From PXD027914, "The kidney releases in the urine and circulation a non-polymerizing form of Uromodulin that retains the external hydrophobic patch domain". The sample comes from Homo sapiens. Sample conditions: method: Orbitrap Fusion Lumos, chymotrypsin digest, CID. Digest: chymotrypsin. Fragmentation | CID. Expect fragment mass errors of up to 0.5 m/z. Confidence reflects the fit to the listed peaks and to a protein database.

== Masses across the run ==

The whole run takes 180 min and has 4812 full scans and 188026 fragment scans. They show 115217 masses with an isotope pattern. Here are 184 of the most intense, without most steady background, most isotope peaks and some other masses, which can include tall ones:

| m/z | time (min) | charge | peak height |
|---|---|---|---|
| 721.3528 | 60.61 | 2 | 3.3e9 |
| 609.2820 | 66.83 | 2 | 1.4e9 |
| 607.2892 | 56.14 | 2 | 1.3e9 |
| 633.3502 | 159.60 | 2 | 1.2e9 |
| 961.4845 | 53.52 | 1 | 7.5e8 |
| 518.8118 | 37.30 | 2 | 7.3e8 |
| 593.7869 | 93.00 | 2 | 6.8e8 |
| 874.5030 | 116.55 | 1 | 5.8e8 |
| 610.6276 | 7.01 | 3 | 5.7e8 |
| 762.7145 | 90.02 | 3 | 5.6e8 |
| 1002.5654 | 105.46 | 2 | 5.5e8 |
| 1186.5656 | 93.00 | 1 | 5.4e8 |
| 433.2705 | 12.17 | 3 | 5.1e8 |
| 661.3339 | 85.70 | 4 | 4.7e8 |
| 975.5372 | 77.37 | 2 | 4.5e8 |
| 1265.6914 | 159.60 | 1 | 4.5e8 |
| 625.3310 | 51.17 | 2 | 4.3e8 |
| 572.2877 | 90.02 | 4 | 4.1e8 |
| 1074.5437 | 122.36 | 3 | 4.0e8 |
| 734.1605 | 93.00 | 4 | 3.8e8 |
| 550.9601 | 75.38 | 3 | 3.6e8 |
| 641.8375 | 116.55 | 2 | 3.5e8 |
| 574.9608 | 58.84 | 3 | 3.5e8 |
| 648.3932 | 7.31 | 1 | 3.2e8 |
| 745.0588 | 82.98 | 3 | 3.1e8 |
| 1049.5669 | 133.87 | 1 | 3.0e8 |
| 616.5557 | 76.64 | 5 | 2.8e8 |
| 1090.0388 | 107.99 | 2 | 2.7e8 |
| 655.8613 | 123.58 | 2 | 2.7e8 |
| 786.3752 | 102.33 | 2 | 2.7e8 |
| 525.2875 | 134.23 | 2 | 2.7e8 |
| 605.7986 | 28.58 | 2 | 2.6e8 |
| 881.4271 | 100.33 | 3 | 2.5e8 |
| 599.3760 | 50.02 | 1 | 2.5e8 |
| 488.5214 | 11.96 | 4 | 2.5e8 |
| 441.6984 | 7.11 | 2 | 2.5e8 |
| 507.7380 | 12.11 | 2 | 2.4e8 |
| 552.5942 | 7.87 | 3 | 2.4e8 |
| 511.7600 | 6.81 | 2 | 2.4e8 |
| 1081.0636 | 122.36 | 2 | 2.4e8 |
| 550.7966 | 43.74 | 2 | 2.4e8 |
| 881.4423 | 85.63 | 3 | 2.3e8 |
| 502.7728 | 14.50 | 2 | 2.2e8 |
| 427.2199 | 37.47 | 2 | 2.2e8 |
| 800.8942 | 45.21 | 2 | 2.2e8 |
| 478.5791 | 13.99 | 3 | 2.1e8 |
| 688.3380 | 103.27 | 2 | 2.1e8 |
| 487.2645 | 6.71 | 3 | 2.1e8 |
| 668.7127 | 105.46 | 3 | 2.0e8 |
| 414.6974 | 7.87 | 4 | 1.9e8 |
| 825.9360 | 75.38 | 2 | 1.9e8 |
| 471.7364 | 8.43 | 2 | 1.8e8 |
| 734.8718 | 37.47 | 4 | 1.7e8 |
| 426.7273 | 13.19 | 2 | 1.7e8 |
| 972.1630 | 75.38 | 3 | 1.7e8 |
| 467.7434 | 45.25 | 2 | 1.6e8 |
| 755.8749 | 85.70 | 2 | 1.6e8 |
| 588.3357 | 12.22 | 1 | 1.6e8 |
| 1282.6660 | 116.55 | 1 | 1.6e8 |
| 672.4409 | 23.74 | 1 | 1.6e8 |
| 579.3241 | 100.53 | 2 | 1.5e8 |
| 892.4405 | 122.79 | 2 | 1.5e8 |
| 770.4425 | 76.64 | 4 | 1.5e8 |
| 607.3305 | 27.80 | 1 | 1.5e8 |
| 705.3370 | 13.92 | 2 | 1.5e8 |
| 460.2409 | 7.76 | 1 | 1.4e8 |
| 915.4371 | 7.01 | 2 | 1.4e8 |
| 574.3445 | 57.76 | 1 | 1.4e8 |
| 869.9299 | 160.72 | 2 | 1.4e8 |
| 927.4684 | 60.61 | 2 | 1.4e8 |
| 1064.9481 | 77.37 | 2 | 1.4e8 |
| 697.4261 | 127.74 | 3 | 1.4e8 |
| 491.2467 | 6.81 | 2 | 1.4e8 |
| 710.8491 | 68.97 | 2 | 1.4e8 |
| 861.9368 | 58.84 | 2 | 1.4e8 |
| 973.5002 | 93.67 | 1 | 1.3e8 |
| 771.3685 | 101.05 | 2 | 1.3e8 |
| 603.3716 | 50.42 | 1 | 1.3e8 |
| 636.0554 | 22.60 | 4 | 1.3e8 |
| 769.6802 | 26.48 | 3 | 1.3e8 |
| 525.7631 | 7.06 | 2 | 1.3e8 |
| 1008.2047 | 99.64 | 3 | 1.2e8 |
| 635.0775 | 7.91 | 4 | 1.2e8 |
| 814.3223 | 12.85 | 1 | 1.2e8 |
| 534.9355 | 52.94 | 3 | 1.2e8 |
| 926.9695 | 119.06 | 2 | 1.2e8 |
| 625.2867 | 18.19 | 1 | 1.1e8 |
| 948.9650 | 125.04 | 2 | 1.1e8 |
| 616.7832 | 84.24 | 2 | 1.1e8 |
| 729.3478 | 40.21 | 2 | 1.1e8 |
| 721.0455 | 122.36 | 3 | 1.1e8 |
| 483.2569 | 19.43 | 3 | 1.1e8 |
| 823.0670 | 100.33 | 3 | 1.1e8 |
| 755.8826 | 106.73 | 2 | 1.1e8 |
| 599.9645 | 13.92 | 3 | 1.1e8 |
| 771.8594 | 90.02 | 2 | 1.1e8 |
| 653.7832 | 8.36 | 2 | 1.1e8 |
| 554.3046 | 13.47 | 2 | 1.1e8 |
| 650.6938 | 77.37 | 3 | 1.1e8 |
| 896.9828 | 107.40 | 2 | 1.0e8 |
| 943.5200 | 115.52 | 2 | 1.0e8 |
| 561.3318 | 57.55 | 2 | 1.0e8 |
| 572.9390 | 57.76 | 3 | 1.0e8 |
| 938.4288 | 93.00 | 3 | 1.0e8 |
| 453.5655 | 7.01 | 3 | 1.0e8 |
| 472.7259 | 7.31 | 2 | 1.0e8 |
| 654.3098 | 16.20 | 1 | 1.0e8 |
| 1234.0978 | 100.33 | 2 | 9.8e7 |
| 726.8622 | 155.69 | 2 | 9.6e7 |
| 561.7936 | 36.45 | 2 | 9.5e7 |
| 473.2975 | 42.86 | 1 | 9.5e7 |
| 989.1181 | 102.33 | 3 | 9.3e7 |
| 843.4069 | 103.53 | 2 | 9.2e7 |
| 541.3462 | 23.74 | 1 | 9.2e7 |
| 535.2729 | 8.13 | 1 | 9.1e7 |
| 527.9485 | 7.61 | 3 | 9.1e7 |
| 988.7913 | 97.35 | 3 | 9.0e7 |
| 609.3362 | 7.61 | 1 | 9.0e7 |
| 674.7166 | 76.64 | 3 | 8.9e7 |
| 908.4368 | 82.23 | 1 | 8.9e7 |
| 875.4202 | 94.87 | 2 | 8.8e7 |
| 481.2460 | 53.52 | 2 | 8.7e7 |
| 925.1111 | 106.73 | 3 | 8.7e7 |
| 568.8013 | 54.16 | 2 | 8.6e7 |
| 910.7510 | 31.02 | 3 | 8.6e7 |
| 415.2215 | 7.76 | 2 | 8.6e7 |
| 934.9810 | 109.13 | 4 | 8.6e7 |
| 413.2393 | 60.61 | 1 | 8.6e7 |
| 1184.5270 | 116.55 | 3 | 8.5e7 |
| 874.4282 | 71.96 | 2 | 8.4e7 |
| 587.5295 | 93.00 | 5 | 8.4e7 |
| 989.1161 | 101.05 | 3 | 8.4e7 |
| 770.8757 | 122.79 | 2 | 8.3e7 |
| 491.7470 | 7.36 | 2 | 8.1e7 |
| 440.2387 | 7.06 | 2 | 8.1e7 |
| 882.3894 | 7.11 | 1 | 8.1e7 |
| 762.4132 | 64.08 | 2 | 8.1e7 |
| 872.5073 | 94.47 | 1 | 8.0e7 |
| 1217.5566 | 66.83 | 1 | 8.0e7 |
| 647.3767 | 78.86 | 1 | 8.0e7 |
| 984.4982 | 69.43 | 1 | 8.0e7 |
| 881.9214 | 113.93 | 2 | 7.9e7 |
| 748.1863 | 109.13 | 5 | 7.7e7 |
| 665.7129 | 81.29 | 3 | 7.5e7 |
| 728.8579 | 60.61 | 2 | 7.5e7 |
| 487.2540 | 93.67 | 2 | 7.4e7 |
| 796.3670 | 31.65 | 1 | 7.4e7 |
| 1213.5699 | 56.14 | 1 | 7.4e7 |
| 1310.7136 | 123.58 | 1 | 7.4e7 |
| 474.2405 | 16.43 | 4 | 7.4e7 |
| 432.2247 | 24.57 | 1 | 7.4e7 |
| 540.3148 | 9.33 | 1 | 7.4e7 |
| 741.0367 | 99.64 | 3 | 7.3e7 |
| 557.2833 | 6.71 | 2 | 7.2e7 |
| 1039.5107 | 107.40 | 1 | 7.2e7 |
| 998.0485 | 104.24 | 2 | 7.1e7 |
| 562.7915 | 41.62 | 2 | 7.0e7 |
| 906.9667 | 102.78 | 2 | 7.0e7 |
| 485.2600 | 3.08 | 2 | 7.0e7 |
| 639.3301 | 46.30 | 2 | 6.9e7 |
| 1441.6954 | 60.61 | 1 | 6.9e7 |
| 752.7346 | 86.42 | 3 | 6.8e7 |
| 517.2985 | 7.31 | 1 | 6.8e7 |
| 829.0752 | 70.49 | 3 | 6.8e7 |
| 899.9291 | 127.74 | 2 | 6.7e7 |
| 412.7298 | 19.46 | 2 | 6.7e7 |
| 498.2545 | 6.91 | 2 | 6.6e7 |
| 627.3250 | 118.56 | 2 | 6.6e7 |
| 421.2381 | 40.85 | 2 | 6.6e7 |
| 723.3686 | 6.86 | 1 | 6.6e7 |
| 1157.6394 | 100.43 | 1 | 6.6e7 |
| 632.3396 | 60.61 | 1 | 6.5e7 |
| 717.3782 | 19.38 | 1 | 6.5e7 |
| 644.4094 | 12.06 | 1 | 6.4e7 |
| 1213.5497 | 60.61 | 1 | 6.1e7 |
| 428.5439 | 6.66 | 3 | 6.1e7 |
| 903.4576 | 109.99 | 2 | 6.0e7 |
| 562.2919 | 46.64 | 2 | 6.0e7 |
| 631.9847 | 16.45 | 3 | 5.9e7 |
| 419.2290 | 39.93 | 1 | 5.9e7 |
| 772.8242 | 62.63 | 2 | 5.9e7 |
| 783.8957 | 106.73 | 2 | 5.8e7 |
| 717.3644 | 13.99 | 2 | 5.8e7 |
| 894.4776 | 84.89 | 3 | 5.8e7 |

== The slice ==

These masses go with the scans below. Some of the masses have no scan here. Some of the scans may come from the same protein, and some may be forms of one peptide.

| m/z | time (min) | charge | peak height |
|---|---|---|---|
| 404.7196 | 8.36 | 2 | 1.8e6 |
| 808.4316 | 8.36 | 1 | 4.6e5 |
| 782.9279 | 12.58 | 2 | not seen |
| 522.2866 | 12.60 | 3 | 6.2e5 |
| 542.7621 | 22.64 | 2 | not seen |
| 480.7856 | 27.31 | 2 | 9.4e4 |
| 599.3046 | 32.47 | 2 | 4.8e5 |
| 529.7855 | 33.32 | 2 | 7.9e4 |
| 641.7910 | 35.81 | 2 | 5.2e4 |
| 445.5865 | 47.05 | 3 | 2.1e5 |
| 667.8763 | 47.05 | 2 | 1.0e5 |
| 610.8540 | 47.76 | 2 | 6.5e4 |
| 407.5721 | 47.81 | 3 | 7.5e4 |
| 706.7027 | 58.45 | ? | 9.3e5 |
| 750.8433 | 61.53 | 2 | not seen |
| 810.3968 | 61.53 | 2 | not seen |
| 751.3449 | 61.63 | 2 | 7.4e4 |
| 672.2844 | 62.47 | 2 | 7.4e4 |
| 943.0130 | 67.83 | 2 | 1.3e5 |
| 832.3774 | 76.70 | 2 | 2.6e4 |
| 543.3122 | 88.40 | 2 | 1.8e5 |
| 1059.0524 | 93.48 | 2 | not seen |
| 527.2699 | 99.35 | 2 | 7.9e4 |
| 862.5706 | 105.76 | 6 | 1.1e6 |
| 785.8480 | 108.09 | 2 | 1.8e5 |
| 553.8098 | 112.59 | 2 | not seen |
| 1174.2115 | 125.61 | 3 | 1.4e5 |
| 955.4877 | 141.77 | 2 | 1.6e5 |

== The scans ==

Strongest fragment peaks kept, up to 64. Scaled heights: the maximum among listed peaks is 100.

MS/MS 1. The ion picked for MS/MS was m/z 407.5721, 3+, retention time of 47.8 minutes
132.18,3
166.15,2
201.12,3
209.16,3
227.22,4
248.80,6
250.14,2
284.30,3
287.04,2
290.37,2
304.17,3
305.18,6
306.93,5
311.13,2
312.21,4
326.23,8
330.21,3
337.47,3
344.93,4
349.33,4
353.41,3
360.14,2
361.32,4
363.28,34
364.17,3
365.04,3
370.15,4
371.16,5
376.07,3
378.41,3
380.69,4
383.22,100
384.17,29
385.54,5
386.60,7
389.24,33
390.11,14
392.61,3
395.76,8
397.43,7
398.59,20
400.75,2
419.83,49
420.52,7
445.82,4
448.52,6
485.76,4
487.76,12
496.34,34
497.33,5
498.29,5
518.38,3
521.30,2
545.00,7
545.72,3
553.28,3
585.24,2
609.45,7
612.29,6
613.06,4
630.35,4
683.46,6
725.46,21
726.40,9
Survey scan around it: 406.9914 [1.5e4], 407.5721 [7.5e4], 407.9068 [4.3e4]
Suggested sequence: TKAPVDLLGVAH, probability 0.99
Protein: Complement C4-A (C4A, P0C0L4)
Ion assignments: [(209.16, "y2-H2O"), (227.22, "y2"), (305.18, "y6++"), (326.23, "y3"), (383.22, "y4"), (384.17, "y4 isotope"), (419.83, "b8++"), (496.34, "y5"), (609.45, "y6"), (612.29, "b6"), (725.46, "b7"), (726.40, "b7 isotope")]

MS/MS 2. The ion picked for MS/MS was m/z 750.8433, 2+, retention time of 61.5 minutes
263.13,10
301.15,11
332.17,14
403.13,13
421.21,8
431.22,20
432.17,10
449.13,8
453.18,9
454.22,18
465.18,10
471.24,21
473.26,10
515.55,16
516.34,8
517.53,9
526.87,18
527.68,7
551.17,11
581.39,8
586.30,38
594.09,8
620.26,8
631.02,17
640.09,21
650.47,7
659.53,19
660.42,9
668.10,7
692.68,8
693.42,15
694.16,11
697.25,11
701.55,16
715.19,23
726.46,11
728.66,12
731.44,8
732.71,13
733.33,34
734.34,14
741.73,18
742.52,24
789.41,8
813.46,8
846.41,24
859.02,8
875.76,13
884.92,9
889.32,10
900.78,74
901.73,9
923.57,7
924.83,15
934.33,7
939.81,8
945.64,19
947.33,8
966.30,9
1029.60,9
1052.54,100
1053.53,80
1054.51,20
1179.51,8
Suggested sequence: FDSVPTSREC(+57.02)VGF, probability 0.99
Protein: Complement C4-A (C4A, P0C0L4) (or a close relative)
Ion assignments: [(263.13, "b2"), (332.17, "b3-H2O"), (421.21, "a4"), (431.22, "b4-H2O"), (449.13, "b4"), (526.87, "y9++"), (741.73, "prec-H2O++"), (1052.54, "y9"), (1053.53, "y9 isotope"), (1179.51, "b10")]

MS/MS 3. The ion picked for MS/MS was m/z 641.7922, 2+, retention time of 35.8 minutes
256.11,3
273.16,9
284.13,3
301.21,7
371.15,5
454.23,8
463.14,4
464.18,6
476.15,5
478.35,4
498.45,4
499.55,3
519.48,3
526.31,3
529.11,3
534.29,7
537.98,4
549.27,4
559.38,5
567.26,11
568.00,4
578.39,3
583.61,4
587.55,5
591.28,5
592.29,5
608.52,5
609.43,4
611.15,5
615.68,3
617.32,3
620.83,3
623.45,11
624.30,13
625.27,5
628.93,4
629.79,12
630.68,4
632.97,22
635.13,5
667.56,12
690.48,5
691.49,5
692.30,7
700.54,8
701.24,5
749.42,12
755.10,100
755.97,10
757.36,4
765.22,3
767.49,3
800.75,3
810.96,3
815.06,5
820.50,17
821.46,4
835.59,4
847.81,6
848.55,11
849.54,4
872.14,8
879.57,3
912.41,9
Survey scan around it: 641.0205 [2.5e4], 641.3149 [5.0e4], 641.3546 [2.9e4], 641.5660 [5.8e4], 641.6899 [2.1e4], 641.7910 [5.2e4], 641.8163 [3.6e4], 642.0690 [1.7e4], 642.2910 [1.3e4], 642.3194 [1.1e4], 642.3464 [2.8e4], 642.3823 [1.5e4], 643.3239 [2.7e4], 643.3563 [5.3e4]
Suggested sequence: LQEYGTQGC(+57.02)QV, probability 0.90
Protein: Complement C4-A (C4A, P0C0L4) (or a close relative)
Ion assignments: [(371.15, "b3"), (463.14, "y4"), (534.29, "b4"), (632.97, "prec-H2O++"), (749.42, "y7"), (820.50, "b7"), (821.46, "b7 isotope"), (912.41, "y8")]

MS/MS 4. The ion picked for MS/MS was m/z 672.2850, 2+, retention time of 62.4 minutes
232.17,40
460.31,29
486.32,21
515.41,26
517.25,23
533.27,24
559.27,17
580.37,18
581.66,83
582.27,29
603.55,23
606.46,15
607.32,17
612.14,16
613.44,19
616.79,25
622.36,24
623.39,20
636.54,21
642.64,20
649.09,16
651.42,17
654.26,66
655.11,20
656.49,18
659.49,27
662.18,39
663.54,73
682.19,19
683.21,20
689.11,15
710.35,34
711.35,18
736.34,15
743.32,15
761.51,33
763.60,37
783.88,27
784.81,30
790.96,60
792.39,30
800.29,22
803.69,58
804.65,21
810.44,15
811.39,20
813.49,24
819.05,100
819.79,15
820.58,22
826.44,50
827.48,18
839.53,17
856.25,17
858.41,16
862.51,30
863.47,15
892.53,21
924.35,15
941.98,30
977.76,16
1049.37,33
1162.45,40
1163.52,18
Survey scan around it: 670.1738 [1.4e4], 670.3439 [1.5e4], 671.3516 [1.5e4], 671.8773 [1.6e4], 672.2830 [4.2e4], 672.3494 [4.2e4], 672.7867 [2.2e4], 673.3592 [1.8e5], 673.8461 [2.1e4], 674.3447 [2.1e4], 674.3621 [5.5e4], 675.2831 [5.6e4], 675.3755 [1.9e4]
Suggested sequence: MAMAQETGDNLY, probability 0.99
Protein: Complement C4-A (C4A, P0C0L4) (or a close relative)
Ion assignments: [(533.27, "b5"), (662.18, "b6"), (663.54, "prec-H2O++"), (682.19, "y6"), (811.39, "y7"), (1049.37, "b10"), (1162.45, "b11"), (1163.52, "b11 isotope")]

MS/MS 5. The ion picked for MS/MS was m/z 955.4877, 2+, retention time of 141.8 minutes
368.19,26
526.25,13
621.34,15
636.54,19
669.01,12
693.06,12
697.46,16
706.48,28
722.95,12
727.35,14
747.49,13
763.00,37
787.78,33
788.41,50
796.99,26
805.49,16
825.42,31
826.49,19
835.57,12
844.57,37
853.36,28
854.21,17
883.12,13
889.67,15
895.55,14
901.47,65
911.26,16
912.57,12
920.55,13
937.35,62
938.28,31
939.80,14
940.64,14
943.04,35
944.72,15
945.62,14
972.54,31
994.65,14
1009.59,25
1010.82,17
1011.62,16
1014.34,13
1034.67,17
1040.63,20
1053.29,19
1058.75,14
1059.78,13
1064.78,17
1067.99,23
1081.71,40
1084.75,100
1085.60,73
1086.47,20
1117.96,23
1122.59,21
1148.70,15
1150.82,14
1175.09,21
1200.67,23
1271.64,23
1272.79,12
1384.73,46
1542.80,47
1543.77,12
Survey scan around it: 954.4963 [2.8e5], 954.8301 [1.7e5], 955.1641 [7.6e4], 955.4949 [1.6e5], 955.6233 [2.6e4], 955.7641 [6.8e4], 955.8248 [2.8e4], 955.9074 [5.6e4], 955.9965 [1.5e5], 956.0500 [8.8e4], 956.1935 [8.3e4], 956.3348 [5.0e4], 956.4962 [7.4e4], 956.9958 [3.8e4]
Suggested sequence: RSTQDTVIALDALSAYW, probability 0.99
Protein: Complement C4-A (C4A, P0C0L4) (or a close relative)
Ion assignments: [(368.19, "y2"), (526.25, "y4"), (621.34, "y5-H2O"), (636.54, "b12++"), (693.06, "b13++"), (788.41, "b7"), (825.42, "y7"), (826.49, "y7 isotope"), (901.47, "b8"), (972.54, "b9"), (1009.59, "y9"), (1122.59, "y10"), (1200.67, "b11"), (1271.64, "b12"), (1272.79, "b12 isotope"), (1384.73, "b13"), (1542.80, "b15"), (1543.77, "b15 isotope")]

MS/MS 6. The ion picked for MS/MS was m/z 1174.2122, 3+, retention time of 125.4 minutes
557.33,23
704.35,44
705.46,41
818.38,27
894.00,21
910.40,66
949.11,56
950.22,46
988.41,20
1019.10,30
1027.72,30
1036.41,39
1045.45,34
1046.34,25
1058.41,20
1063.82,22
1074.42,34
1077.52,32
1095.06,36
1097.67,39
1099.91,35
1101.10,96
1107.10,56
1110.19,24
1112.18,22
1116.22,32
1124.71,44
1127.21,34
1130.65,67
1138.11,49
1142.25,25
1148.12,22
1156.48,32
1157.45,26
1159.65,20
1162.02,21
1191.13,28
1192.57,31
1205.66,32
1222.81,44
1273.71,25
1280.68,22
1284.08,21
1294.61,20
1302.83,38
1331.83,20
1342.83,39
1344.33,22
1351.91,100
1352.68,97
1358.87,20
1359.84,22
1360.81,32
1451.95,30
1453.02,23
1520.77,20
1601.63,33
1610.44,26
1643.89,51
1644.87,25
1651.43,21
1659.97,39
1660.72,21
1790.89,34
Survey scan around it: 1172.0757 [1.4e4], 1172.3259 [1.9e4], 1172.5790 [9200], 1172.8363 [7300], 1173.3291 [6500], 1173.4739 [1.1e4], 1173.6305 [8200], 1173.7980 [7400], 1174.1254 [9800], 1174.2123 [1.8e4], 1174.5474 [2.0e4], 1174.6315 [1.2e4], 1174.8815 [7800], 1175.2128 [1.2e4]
Suggested sequence: SQQQADGSFQDPC(+57.02)PVLDRSMQ(+0.98)GGLVGNDETVAL, probability 0.45; SQQQADGSFQDPC(+57.02)PVLDRSMQGGLVGNDETVAL at M+1, probability 0.30; SQQQADGSFQDPC(+57.02)PVLDRSMQGGLVGN(+0.98)DETVAL, probability 0.05
Protein: Complement C4-A (C4A, P0C0L4)
Ion assignments under the best match: [(818.38, "y8"), (988.41, "y19++"), (1027.72, "y20-H2O++"), (1036.41, "y20++"), (1077.52, "b10"), (1124.71, "b20++"), (1192.57, "b11"), (1222.81, "y23++"), (1273.71, "y13"), (1302.83, "b24++"), (1610.44, "b30++"), (1659.97, "b31++")]

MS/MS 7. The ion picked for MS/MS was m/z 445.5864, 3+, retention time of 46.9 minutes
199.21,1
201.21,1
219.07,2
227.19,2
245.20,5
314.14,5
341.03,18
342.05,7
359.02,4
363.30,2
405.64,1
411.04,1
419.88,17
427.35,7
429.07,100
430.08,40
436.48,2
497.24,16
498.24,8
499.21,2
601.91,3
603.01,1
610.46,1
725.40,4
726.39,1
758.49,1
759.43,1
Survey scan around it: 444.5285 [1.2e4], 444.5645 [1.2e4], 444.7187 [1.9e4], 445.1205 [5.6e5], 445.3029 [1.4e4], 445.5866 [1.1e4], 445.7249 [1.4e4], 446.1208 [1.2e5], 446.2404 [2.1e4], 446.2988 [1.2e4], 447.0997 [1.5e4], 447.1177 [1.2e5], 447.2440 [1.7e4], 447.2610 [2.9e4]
Suggested sequence: TKAPVDLLGVAHN, probability 0.99
Protein: Complement C4-A (C4A, P0C0L4)
Ion assignments: [(341.03, "y3"), (419.88, "y8++ or b8++"), (497.24, "y5 or b5"), (601.91, "b12++"), (725.40, "b7"), (726.39, "b7 isotope")]

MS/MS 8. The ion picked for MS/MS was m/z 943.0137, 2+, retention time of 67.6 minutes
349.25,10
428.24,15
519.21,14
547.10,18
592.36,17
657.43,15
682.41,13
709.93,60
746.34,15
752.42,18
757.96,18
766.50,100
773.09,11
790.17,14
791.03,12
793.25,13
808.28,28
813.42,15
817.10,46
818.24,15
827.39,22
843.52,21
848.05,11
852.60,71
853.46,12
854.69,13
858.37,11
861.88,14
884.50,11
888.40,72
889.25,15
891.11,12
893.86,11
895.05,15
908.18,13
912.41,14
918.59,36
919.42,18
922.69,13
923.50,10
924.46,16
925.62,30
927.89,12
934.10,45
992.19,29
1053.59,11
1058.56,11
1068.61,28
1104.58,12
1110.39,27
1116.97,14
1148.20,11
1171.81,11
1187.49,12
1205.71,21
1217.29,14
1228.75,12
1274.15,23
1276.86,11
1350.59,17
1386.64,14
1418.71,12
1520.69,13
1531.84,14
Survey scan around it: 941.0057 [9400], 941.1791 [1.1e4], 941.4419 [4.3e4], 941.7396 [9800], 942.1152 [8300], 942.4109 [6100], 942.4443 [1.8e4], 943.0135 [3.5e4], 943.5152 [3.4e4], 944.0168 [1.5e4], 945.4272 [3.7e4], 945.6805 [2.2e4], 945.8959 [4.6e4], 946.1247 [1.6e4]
Suggested sequence: LGEKASAGLLGAHAAAITAY, probability 0.99
Protein: Complement C4-A (C4A, P0C0L4) (or a close relative)
Ion assignments: [(428.24, "b4"), (657.43, "b7"), (709.93, "b16++"), (766.50, "b17++"), (817.10, "b18++ or y8"), (827.39, "b9"), (852.60, "b19++"), (888.40, "y9"), (889.25, "y9 isotope"), (934.10, "prec-H2O++"), (1058.56, "y11"), (1068.61, "b12"), (1171.81, "y12"), (1187.49, "b13-H2O"), (1205.71, "b13"), (1228.75, "y13"), (1386.64, "y15"), (1418.71, "b16"), (1531.84, "b17")]

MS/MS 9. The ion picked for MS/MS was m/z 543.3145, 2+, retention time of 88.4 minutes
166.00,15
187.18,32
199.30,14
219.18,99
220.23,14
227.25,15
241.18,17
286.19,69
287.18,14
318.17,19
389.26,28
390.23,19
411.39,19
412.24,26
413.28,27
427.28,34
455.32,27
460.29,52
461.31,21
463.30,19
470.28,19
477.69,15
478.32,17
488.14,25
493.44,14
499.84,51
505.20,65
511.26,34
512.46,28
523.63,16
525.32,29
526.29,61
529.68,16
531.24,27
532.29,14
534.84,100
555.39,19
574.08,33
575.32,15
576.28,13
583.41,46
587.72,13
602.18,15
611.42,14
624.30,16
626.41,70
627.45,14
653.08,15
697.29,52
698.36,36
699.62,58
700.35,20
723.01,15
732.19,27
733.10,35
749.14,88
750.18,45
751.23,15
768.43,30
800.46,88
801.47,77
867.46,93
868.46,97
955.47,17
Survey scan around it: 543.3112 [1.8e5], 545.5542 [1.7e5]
Suggested sequence: SVVPTAAAAVSL, probability 0.99
Protein: Complement C4-A (C4A, P0C0L4)
Ion assignments: [(187.18, "b2"), (219.18, "y2"), (286.19, "b3"), (318.17, "y3"), (389.26, "y4"), (460.29, "y5"), (461.31, "y5 isotope"), (531.24, "y6"), (555.39, "b6"), (626.41, "b7"), (627.45, "b7 isotope"), (697.29, "b8"), (768.43, "b9"), (800.46, "y9"), (867.46, "b10")]

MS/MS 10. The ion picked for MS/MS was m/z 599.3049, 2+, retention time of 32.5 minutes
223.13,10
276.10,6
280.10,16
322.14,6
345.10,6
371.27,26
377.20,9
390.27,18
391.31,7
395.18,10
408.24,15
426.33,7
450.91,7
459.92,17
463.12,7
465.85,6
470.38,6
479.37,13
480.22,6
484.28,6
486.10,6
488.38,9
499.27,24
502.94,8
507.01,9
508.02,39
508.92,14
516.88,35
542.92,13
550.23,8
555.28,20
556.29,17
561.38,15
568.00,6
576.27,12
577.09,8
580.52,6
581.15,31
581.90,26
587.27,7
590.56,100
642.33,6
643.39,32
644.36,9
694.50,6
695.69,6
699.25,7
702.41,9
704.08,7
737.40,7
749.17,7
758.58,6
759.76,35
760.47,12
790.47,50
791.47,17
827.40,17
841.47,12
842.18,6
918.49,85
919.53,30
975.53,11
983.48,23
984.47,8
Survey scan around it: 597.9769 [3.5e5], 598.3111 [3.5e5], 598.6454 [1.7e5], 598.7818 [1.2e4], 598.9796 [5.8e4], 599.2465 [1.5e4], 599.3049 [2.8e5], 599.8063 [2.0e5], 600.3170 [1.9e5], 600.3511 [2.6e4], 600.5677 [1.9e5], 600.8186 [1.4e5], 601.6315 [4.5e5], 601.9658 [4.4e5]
Suggested sequence: LTRQGSFQGGF, probability 0.99
Protein: Complement C4-A (C4A, P0C0L4) (or a close relative)
Ion assignments: [(223.13, "y2"), (280.10, "y3"), (371.27, "b3"), (390.27, "y4-H2O"), (408.24, "y4"), (459.92, "b8++"), (488.38, "b9++"), (499.27, "b4"), (516.88, "b10++"), (542.92, "y10++"), (555.28, "y5"), (590.56, "prec-H2O++"), (642.33, "y6"), (643.39, "b6"), (644.36, "b6 isotope"), (699.25, "y7"), (790.47, "b7"), (791.47, "b7 isotope"), (827.40, "y8"), (918.49, "b8"), (919.53, "b8 isotope"), (975.53, "b9"), (983.48, "y9"), (984.47, "y9 isotope")]

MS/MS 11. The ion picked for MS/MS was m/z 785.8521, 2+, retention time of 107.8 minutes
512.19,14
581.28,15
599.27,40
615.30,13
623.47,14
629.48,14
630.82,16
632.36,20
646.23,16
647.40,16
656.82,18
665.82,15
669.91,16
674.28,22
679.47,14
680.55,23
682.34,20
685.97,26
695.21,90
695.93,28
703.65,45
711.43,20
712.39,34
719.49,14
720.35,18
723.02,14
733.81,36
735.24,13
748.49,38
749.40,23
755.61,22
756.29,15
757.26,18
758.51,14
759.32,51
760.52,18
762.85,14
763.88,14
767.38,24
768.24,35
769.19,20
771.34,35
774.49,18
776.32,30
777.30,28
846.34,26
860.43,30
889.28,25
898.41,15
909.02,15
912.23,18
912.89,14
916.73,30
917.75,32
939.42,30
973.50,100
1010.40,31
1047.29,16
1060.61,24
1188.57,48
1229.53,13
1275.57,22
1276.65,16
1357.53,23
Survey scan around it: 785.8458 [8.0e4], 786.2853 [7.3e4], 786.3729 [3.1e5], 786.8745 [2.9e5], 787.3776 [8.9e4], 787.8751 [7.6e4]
Suggested sequence: NLMAMAQETGDNLY, probability 0.99
Protein: Complement C4-A (C4A, P0C0L4) (or a close relative)
Ion assignments: [(581.28, "y5"), (615.30, "b6-NH3"), (632.36, "b6"), (682.34, "y6"), (889.28, "b8"), (939.42, "y8"), (1010.40, "y9"), (1047.29, "b10")]

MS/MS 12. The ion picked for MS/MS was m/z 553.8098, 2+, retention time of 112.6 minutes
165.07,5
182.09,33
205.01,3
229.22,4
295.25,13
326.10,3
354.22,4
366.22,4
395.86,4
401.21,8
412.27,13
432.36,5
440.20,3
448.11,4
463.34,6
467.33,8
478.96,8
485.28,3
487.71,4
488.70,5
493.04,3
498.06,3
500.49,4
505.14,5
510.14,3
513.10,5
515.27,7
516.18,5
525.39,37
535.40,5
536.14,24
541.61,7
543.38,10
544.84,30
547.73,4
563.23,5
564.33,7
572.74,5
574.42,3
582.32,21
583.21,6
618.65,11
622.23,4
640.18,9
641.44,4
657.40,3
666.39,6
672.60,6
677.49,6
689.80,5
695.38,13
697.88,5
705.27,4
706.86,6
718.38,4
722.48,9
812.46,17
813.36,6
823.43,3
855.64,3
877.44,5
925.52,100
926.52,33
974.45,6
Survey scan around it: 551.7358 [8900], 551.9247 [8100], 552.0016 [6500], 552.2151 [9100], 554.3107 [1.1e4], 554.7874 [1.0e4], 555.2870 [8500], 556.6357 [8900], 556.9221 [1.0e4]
Suggested sequence: VALGALDTALY, probability 0.99
Protein: Complement C4-A (C4A, P0C0L4) (or a close relative)
Ion assignments: [(182.09, "y1"), (295.25, "y2"), (366.22, "y3"), (412.27, "b5"), (467.33, "y4"), (525.39, "b6"), (544.84, "prec-H2O++"), (564.33, "y5-H2O"), (582.32, "y5"), (583.21, "y5 isotope"), (695.38, "y6"), (812.46, "b9"), (813.36, "b9 isotope"), (823.43, "y8"), (925.52, "b10"), (926.52, "b10 isotope")]

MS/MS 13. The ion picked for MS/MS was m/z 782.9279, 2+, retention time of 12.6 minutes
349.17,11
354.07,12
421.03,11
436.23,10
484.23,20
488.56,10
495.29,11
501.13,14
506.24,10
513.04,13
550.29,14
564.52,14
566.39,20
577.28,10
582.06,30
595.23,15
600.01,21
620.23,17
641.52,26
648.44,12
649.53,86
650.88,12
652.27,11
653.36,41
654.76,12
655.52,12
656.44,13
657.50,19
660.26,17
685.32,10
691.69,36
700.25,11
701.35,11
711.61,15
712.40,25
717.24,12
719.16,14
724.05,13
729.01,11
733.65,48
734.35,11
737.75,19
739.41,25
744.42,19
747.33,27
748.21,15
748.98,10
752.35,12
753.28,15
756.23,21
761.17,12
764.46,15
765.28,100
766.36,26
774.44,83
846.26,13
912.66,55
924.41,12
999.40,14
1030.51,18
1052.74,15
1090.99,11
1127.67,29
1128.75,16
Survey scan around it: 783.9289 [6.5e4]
Suggested sequence: KQRVEASISKANSF, probability 0.99
Protein: Complement C4-A (C4A, P0C0L4)
Ion assignments: [(349.17, "y3-H2O"), (495.29, "b4-NH3"), (566.39, "y5"), (641.52, "b5"), (653.36, "y6"), (712.40, "b6"), (912.66, "b8"), (924.41, "y9"), (999.40, "b9"), (1127.67, "b10"), (1128.75, "b10 isotope")]

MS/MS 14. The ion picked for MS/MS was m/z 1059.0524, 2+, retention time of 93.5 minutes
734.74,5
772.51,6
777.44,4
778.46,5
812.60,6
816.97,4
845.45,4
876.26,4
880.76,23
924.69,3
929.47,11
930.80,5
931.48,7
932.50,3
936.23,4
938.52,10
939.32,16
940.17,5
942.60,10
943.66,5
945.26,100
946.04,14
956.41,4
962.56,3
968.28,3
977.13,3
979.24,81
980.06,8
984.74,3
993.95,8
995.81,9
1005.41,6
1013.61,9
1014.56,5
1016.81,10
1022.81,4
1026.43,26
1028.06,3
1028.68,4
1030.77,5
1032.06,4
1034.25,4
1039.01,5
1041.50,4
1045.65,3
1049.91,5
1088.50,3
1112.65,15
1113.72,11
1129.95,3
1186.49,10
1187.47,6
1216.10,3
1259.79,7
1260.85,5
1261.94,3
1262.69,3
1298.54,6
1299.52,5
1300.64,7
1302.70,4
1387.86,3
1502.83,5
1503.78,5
Suggested sequence: VTIALHHGLAVFQDEGAEPL, probability 0.99
Protein: Complement C4-A (C4A, P0C0L4) (or a close relative)
Ion assignments: [(772.51, "b7"), (880.76, "b17++"), (942.60, "b9"), (943.66, "b9 isotope"), (945.26, "b18++"), (1005.41, "y9"), (1013.61, "b10"), (1014.56, "b10 isotope"), (1112.65, "b11"), (1113.72, "b11 isotope"), (1259.79, "b12"), (1260.85, "b12 isotope"), (1387.86, "b13"), (1502.83, "b14"), (1503.78, "b14 isotope")]

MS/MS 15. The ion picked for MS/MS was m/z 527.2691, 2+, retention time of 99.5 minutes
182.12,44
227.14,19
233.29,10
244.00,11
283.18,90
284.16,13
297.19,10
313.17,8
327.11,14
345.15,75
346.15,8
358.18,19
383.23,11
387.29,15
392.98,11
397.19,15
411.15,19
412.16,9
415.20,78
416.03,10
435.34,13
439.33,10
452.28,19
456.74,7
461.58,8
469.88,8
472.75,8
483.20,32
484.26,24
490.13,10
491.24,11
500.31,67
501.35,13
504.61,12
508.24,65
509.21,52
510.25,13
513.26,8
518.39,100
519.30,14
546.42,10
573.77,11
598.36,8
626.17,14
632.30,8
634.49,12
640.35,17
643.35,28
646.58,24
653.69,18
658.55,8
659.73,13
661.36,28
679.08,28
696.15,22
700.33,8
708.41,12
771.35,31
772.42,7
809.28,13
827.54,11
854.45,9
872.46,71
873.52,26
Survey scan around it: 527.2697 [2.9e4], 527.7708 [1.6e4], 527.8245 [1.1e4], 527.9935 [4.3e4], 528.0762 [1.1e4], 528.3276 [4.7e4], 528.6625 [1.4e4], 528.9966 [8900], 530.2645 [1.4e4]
Suggested sequence: LIMGLDGATY, probability 0.99
Protein: Complement C4-A (C4A, P0C0L4) (or a close relative)
Ion assignments: [(182.12, "y1"), (227.14, "b2"), (283.18, "y2"), (358.18, "b3"), (387.29, "a4"), (397.19, "b4-H2O"), (411.15, "y4"), (415.20, "b4"), (416.03, "b4 isotope"), (518.39, "prec-H2O++"), (643.35, "b6"), (696.15, "y7"), (700.33, "b7"), (771.35, "b8"), (772.42, "b8 isotope"), (809.28, "y8-H2O"), (854.45, "b9-H2O"), (872.46, "b9"), (873.52, "b9 isotope")]

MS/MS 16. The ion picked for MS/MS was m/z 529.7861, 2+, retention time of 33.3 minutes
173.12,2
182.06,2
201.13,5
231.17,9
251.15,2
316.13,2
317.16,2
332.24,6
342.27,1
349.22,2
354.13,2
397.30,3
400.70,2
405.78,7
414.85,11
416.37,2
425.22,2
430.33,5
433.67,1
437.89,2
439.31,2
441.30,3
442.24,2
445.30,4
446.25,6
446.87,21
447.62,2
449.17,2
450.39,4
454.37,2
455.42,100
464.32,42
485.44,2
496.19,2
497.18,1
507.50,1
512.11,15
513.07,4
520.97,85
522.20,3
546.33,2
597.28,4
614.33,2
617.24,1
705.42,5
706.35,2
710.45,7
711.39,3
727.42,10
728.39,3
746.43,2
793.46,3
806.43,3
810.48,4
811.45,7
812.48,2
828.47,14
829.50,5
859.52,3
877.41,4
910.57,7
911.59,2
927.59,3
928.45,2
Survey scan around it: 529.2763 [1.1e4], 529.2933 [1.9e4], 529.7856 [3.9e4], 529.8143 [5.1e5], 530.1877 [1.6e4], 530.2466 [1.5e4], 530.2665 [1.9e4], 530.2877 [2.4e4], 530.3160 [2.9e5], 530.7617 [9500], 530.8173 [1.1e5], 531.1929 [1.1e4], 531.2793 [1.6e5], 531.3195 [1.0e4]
Suggested sequence: LGAHAAAITAY, probability 0.95
Protein: Complement C4-A (C4A, P0C0L4) (or a close relative)
Ion assignments: [(182.06, "y1"), (354.13, "y3"), (449.17, "y4-H2O"), (464.32, "y10-H2O++"), (520.97, "prec-H2O++"), (705.42, "b8"), (706.35, "b8 isotope"), (806.43, "b9"), (859.52, "b10-H2O"), (877.41, "b10"), (927.59, "y10-H2O"), (928.45, "y10-H2O isotope")]

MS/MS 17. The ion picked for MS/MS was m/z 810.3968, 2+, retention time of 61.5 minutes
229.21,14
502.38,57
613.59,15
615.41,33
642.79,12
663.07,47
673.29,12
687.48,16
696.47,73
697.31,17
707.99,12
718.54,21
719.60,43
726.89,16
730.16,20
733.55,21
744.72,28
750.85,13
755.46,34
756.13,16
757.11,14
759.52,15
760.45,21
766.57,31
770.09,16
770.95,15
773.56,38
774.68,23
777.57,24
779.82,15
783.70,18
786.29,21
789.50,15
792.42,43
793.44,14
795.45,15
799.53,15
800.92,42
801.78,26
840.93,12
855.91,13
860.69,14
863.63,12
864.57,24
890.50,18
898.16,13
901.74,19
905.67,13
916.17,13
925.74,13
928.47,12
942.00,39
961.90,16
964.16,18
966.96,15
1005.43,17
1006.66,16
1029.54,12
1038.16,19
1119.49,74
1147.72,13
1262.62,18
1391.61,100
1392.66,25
Suggested sequence: HHGLAVFQDEGAEPL, probability 0.90
Protein: Complement C4-A (C4A, P0C0L4) (or a close relative)
Ion assignments: [(229.21, "y2"), (615.41, "y6 or b6"), (696.47, "b13++"), (730.16, "y7"), (800.92, "prec-H2O++"), (890.50, "b8"), (1005.43, "y9 or b9"), (1262.62, "b12"), (1391.61, "b13"), (1392.66, "b13 isotope")]

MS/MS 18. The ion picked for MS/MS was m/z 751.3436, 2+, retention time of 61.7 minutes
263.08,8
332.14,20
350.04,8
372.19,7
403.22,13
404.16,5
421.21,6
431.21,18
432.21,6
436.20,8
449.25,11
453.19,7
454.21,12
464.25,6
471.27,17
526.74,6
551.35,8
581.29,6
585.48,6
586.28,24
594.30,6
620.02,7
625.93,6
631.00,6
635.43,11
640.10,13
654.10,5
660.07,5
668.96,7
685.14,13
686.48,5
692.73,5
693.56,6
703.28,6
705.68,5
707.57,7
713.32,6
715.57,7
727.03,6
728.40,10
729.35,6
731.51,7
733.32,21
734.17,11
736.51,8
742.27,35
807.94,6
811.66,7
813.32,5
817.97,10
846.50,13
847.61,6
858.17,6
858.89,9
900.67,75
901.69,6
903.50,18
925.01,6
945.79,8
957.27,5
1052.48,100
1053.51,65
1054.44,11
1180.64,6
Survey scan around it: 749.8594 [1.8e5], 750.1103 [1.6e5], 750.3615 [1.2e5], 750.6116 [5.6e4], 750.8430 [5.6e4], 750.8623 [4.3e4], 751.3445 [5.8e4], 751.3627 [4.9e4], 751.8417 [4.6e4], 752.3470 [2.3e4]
Suggested sequence: FDSVPTSREC(+57.02)VGF at M+1, probability 0.75
Protein: Complement C4-A (C4A, P0C0L4) (or a close relative), if the peptide is right
Ion assignments: [(263.08, "b2"), (332.14, "b3-H2O"), (350.04, "b3"), (421.21, "a4"), (431.21, "b4-H2O"), (432.21, "b4-H2O isotope"), (449.25, "b4"), (464.25, "y4-H2O"), (526.74, "y9++"), (640.10, "b11++"), (742.27, "prec-H2O++"), (1052.48, "y9"), (1053.51, "y9 isotope")]

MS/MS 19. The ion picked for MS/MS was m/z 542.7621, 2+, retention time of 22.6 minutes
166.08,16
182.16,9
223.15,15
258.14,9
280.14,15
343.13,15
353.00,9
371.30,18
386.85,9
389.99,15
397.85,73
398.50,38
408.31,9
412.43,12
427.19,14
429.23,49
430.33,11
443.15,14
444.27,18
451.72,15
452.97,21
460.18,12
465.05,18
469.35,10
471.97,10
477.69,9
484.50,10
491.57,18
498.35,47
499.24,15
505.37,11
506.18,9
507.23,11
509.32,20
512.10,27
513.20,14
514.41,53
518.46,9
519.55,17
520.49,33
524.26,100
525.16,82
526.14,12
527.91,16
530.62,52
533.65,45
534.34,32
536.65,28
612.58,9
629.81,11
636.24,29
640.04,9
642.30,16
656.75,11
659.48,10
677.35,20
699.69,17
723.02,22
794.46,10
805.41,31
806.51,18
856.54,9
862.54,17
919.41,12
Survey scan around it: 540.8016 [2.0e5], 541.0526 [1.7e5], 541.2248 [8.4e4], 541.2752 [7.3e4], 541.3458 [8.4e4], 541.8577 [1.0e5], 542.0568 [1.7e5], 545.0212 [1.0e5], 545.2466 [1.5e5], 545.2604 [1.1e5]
Compared with scan 10, this peptide measures about 113.09 Da lighter. Shared peaks include that scan's y2, y3, y4 and y6. Shifted by that mass: scan 10's b3 to 258.14 (b2 here), b7 to 677.35 (b6 here), b8 to 805.41 (b7 here), b9 to 862.54 (b8 here).
Suggested sequence: TRQGSFQGGF, probability 0.99
Protein: Complement C4-A (C4A, P0C0L4) (or a close relative)
Ion assignments: [(166.08, "y1"), (223.15, "y2"), (258.14, "b2"), (280.14, "y3"), (408.31, "y4"), (443.15, "b4"), (533.65, "prec-H2O++"), (642.30, "y6"), (677.35, "b6"), (805.41, "b7"), (806.51, "b7 isotope"), (862.54, "b8"), (919.41, "b9")]

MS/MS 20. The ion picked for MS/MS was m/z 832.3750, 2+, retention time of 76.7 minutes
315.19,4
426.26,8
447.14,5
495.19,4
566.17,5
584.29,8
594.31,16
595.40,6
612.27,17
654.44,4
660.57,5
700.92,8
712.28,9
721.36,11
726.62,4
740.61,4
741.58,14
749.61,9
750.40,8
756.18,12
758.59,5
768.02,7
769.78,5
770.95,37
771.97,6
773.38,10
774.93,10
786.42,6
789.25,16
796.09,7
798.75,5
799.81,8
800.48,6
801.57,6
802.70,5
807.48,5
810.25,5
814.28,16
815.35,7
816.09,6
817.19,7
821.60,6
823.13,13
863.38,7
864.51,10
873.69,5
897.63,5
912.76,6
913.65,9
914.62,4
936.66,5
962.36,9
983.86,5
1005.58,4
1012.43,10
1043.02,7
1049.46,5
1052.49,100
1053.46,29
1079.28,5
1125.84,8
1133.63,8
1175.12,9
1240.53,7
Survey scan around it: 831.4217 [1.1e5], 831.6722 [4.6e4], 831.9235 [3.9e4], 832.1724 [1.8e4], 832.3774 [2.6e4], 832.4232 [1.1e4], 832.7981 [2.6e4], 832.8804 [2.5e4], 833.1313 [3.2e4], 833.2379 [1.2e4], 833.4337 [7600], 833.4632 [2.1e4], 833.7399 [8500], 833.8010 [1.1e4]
Compared with scan 2, this peptide measures about 163.06 Da heavier. The peaks in common include scan 2's y9. Moved by the same mass: scan 2's b2 to 426.26 (b3 here), b4 to 612.27 (b5 here).
Suggested sequence: YFDSVPTSREC(+57.02)VGF, probability 0.99
Protein: Complement C4-A (C4A, P0C0L4) (or a close relative)
Ion assignments: [(426.26, "b3"), (495.19, "b4-H2O"), (584.29, "a5"), (594.31, "b5-H2O"), (595.40, "b5-H2O isotope"), (612.27, "b5"), (721.36, "b12++"), (810.25, "b7"), (823.13, "prec-H2O++"), (1052.49, "y9"), (1133.63, "y10-H2O")]

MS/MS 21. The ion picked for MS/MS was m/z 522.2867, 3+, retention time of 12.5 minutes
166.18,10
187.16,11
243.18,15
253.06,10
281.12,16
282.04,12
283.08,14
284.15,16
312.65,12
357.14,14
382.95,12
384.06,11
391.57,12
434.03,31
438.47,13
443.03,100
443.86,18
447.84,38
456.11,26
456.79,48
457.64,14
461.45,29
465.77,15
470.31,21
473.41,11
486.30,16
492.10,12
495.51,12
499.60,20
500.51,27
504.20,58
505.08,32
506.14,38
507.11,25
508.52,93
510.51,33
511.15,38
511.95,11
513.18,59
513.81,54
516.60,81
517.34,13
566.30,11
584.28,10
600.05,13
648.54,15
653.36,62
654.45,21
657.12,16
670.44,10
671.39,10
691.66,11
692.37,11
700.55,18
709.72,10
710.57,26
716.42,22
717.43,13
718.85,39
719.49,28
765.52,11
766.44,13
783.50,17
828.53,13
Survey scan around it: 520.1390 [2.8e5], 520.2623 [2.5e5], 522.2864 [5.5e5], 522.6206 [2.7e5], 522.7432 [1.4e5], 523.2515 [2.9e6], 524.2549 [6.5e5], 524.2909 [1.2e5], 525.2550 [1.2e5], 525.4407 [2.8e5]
Suggested sequence: KQRVEASISKANSF, probability 0.99
Protein: Complement C4-A (C4A, P0C0L4)
Ion assignments: [(166.18, "y1"), (253.06, "y2"), (456.79, "b8++"), (500.51, "b9++"), (516.60, "prec-H2O+++"), (566.30, "y5"), (600.05, "b11++"), (653.36, "y6"), (654.45, "y6 isotope"), (657.12, "b12++"), (700.55, "b13++"), (718.85, "y13++"), (766.44, "y7")]

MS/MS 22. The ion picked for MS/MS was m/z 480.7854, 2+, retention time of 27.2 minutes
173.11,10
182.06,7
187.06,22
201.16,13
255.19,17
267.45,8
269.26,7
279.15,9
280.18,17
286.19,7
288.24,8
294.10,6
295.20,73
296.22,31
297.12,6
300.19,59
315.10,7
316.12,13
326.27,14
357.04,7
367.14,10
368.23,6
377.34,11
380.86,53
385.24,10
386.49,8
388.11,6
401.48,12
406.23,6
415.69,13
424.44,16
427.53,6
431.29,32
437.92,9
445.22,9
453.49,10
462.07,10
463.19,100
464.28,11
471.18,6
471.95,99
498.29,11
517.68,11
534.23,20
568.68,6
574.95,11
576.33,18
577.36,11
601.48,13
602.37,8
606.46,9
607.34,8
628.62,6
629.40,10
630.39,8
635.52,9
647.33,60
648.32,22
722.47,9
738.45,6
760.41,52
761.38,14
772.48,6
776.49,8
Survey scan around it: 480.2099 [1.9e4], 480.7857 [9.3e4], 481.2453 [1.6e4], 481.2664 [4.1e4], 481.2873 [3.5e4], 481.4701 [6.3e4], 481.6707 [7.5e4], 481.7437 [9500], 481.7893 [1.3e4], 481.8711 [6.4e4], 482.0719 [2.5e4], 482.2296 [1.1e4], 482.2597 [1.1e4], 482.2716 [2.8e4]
Suggested sequence: VTIALHHGL, probability 0.99
Protein: Complement C4-A (C4A, P0C0L4) (or a close relative)
Ion assignments: [(173.11, "a2"), (201.16, "b2"), (286.19, "a3"), (326.27, "y3"), (367.14, "b4-H2O"), (380.86, "y7++"), (385.24, "b4"), (431.29, "y8++"), (463.19, "y4"), (464.28, "y4 isotope"), (471.95, "prec-H2O++"), (498.29, "b5"), (576.33, "y5"), (635.52, "b6"), (647.33, "y6"), (648.32, "y6 isotope"), (760.41, "y7"), (761.38, "y7 isotope"), (772.48, "b7")]

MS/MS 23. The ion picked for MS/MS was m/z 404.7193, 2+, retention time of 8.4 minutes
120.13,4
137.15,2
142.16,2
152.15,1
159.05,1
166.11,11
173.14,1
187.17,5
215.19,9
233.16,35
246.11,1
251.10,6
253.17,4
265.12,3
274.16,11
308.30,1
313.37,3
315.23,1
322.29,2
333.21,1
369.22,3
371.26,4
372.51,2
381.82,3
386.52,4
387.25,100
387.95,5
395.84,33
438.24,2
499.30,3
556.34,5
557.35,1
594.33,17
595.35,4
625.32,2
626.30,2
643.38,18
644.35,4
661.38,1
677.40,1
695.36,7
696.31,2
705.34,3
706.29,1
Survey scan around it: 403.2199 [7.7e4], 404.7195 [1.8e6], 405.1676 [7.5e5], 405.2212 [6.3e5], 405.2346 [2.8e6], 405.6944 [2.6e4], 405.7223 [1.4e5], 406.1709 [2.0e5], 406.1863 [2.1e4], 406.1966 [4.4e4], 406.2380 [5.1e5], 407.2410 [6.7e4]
Compared with scan 10, the neutral mass is about 389.17 Da lighter. The peaks in common include that scan's b3, b4 and b6. Shifted by that mass: scan 10's y5 to 166.11 (y1 here), y6 to 253.17 (y2 here), y8 to 438.24 (y4 here), y9 to 594.33 (y5 here).
Suggested sequence: LTRQGSF, probability 0.99
Protein: Complement C4-A (C4A, P0C0L4) (or a close relative)
Ion assignments: [(120.13, "imm F"), (166.11, "y1"), (187.17, "a2"), (215.19, "b2"), (253.17, "y2"), (371.26, "b3"), (395.84, "prec-H2O++"), (438.24, "y4"), (499.30, "b4"), (556.34, "b5"), (557.35, "b5 isotope"), (594.33, "y5"), (595.35, "y5 isotope"), (643.38, "b6"), (644.35, "b6 isotope"), (695.36, "y6"), (696.31, "y6 isotope")]

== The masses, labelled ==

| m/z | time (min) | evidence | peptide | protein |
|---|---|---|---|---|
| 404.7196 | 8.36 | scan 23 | LTRQGSF | C4A (or a close relative) |
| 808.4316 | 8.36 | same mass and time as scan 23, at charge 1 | LTRQGSF | C4A (or a close relative) |
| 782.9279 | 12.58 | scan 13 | KQRVEASISKANSF | C4A |
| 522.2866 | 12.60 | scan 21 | KQRVEASISKANSF | C4A |
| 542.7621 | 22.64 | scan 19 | TRQGSFQGGF | C4A (or a close relative) |
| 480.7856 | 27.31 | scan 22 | VTIALHHGL | C4A (or a close relative) |
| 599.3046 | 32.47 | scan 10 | LTRQGSFQGGF | C4A (or a close relative) |
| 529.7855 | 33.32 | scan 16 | LGAHAAAITAY | C4A (or a close relative) |
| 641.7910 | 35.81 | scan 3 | LQEYGTQGC(+57.02)QV | C4A (or a close relative) |
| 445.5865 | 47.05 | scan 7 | TKAPVDLLGVAHN | C4A |
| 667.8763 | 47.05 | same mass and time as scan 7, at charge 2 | TKAPVDLLGVAHN | C4A |
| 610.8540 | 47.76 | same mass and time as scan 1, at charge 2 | TKAPVDLLGVAH | C4A |
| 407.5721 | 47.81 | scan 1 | TKAPVDLLGVAH | C4A |
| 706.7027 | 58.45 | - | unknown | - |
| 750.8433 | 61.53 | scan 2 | FDSVPTSREC(+57.02)VGF | C4A (or a close relative) |
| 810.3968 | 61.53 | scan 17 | HHGLAVFQDEGAEPL | C4A (or a close relative) |
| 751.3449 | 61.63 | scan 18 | FDSVPTSREC(+57.02)VGF at M+1 (uncertain) | C4A (or a close relative), if the peptide is right |
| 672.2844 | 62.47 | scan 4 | MAMAQETGDNLY | C4A (or a close relative) |
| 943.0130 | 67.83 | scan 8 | LGEKASAGLLGAHAAAITAY | C4A (or a close relative) |
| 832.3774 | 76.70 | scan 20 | YFDSVPTSREC(+57.02)VGF | C4A (or a close relative) |
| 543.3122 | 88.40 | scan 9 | SVVPTAAAAVSL | C4A |
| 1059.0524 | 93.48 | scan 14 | VTIALHHGLAVFQDEGAEPL | C4A (or a close relative) |
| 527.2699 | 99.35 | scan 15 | LIMGLDGATY | C4A (or a close relative) |
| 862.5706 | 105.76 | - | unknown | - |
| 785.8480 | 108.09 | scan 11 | NLMAMAQETGDNLY | C4A (or a close relative) |
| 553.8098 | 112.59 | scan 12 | VALGALDTALY | C4A (or a close relative) |
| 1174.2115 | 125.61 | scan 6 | SQQQADGSFQDPC(+57.02)PVLDRSMQ(+0.98)GGLVGNDETVAL (modification uncertain) | C4A |
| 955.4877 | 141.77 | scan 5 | RSTQDTVIALDALSAYW | C4A (or a close relative) |

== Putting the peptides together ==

- Scans 1, 2, 3, 4, 5, 6, 7, 8, 9, 10, 11, 12, 13, 14, 15, 16, 17, 19, 20, 21, 22 and 23: 21 peptides of Complement C4-A (C4A, P0C0L4). These scans cover residues 599-609, 900-911, 1109-1141, 1145-1198, 1203-1229, 1289-1316, 1525-1538, 1684-1693 and 1734-1744 of its 1744 residues. 16 of the peptides could also come from a close relative. Scan 18 may belong here too.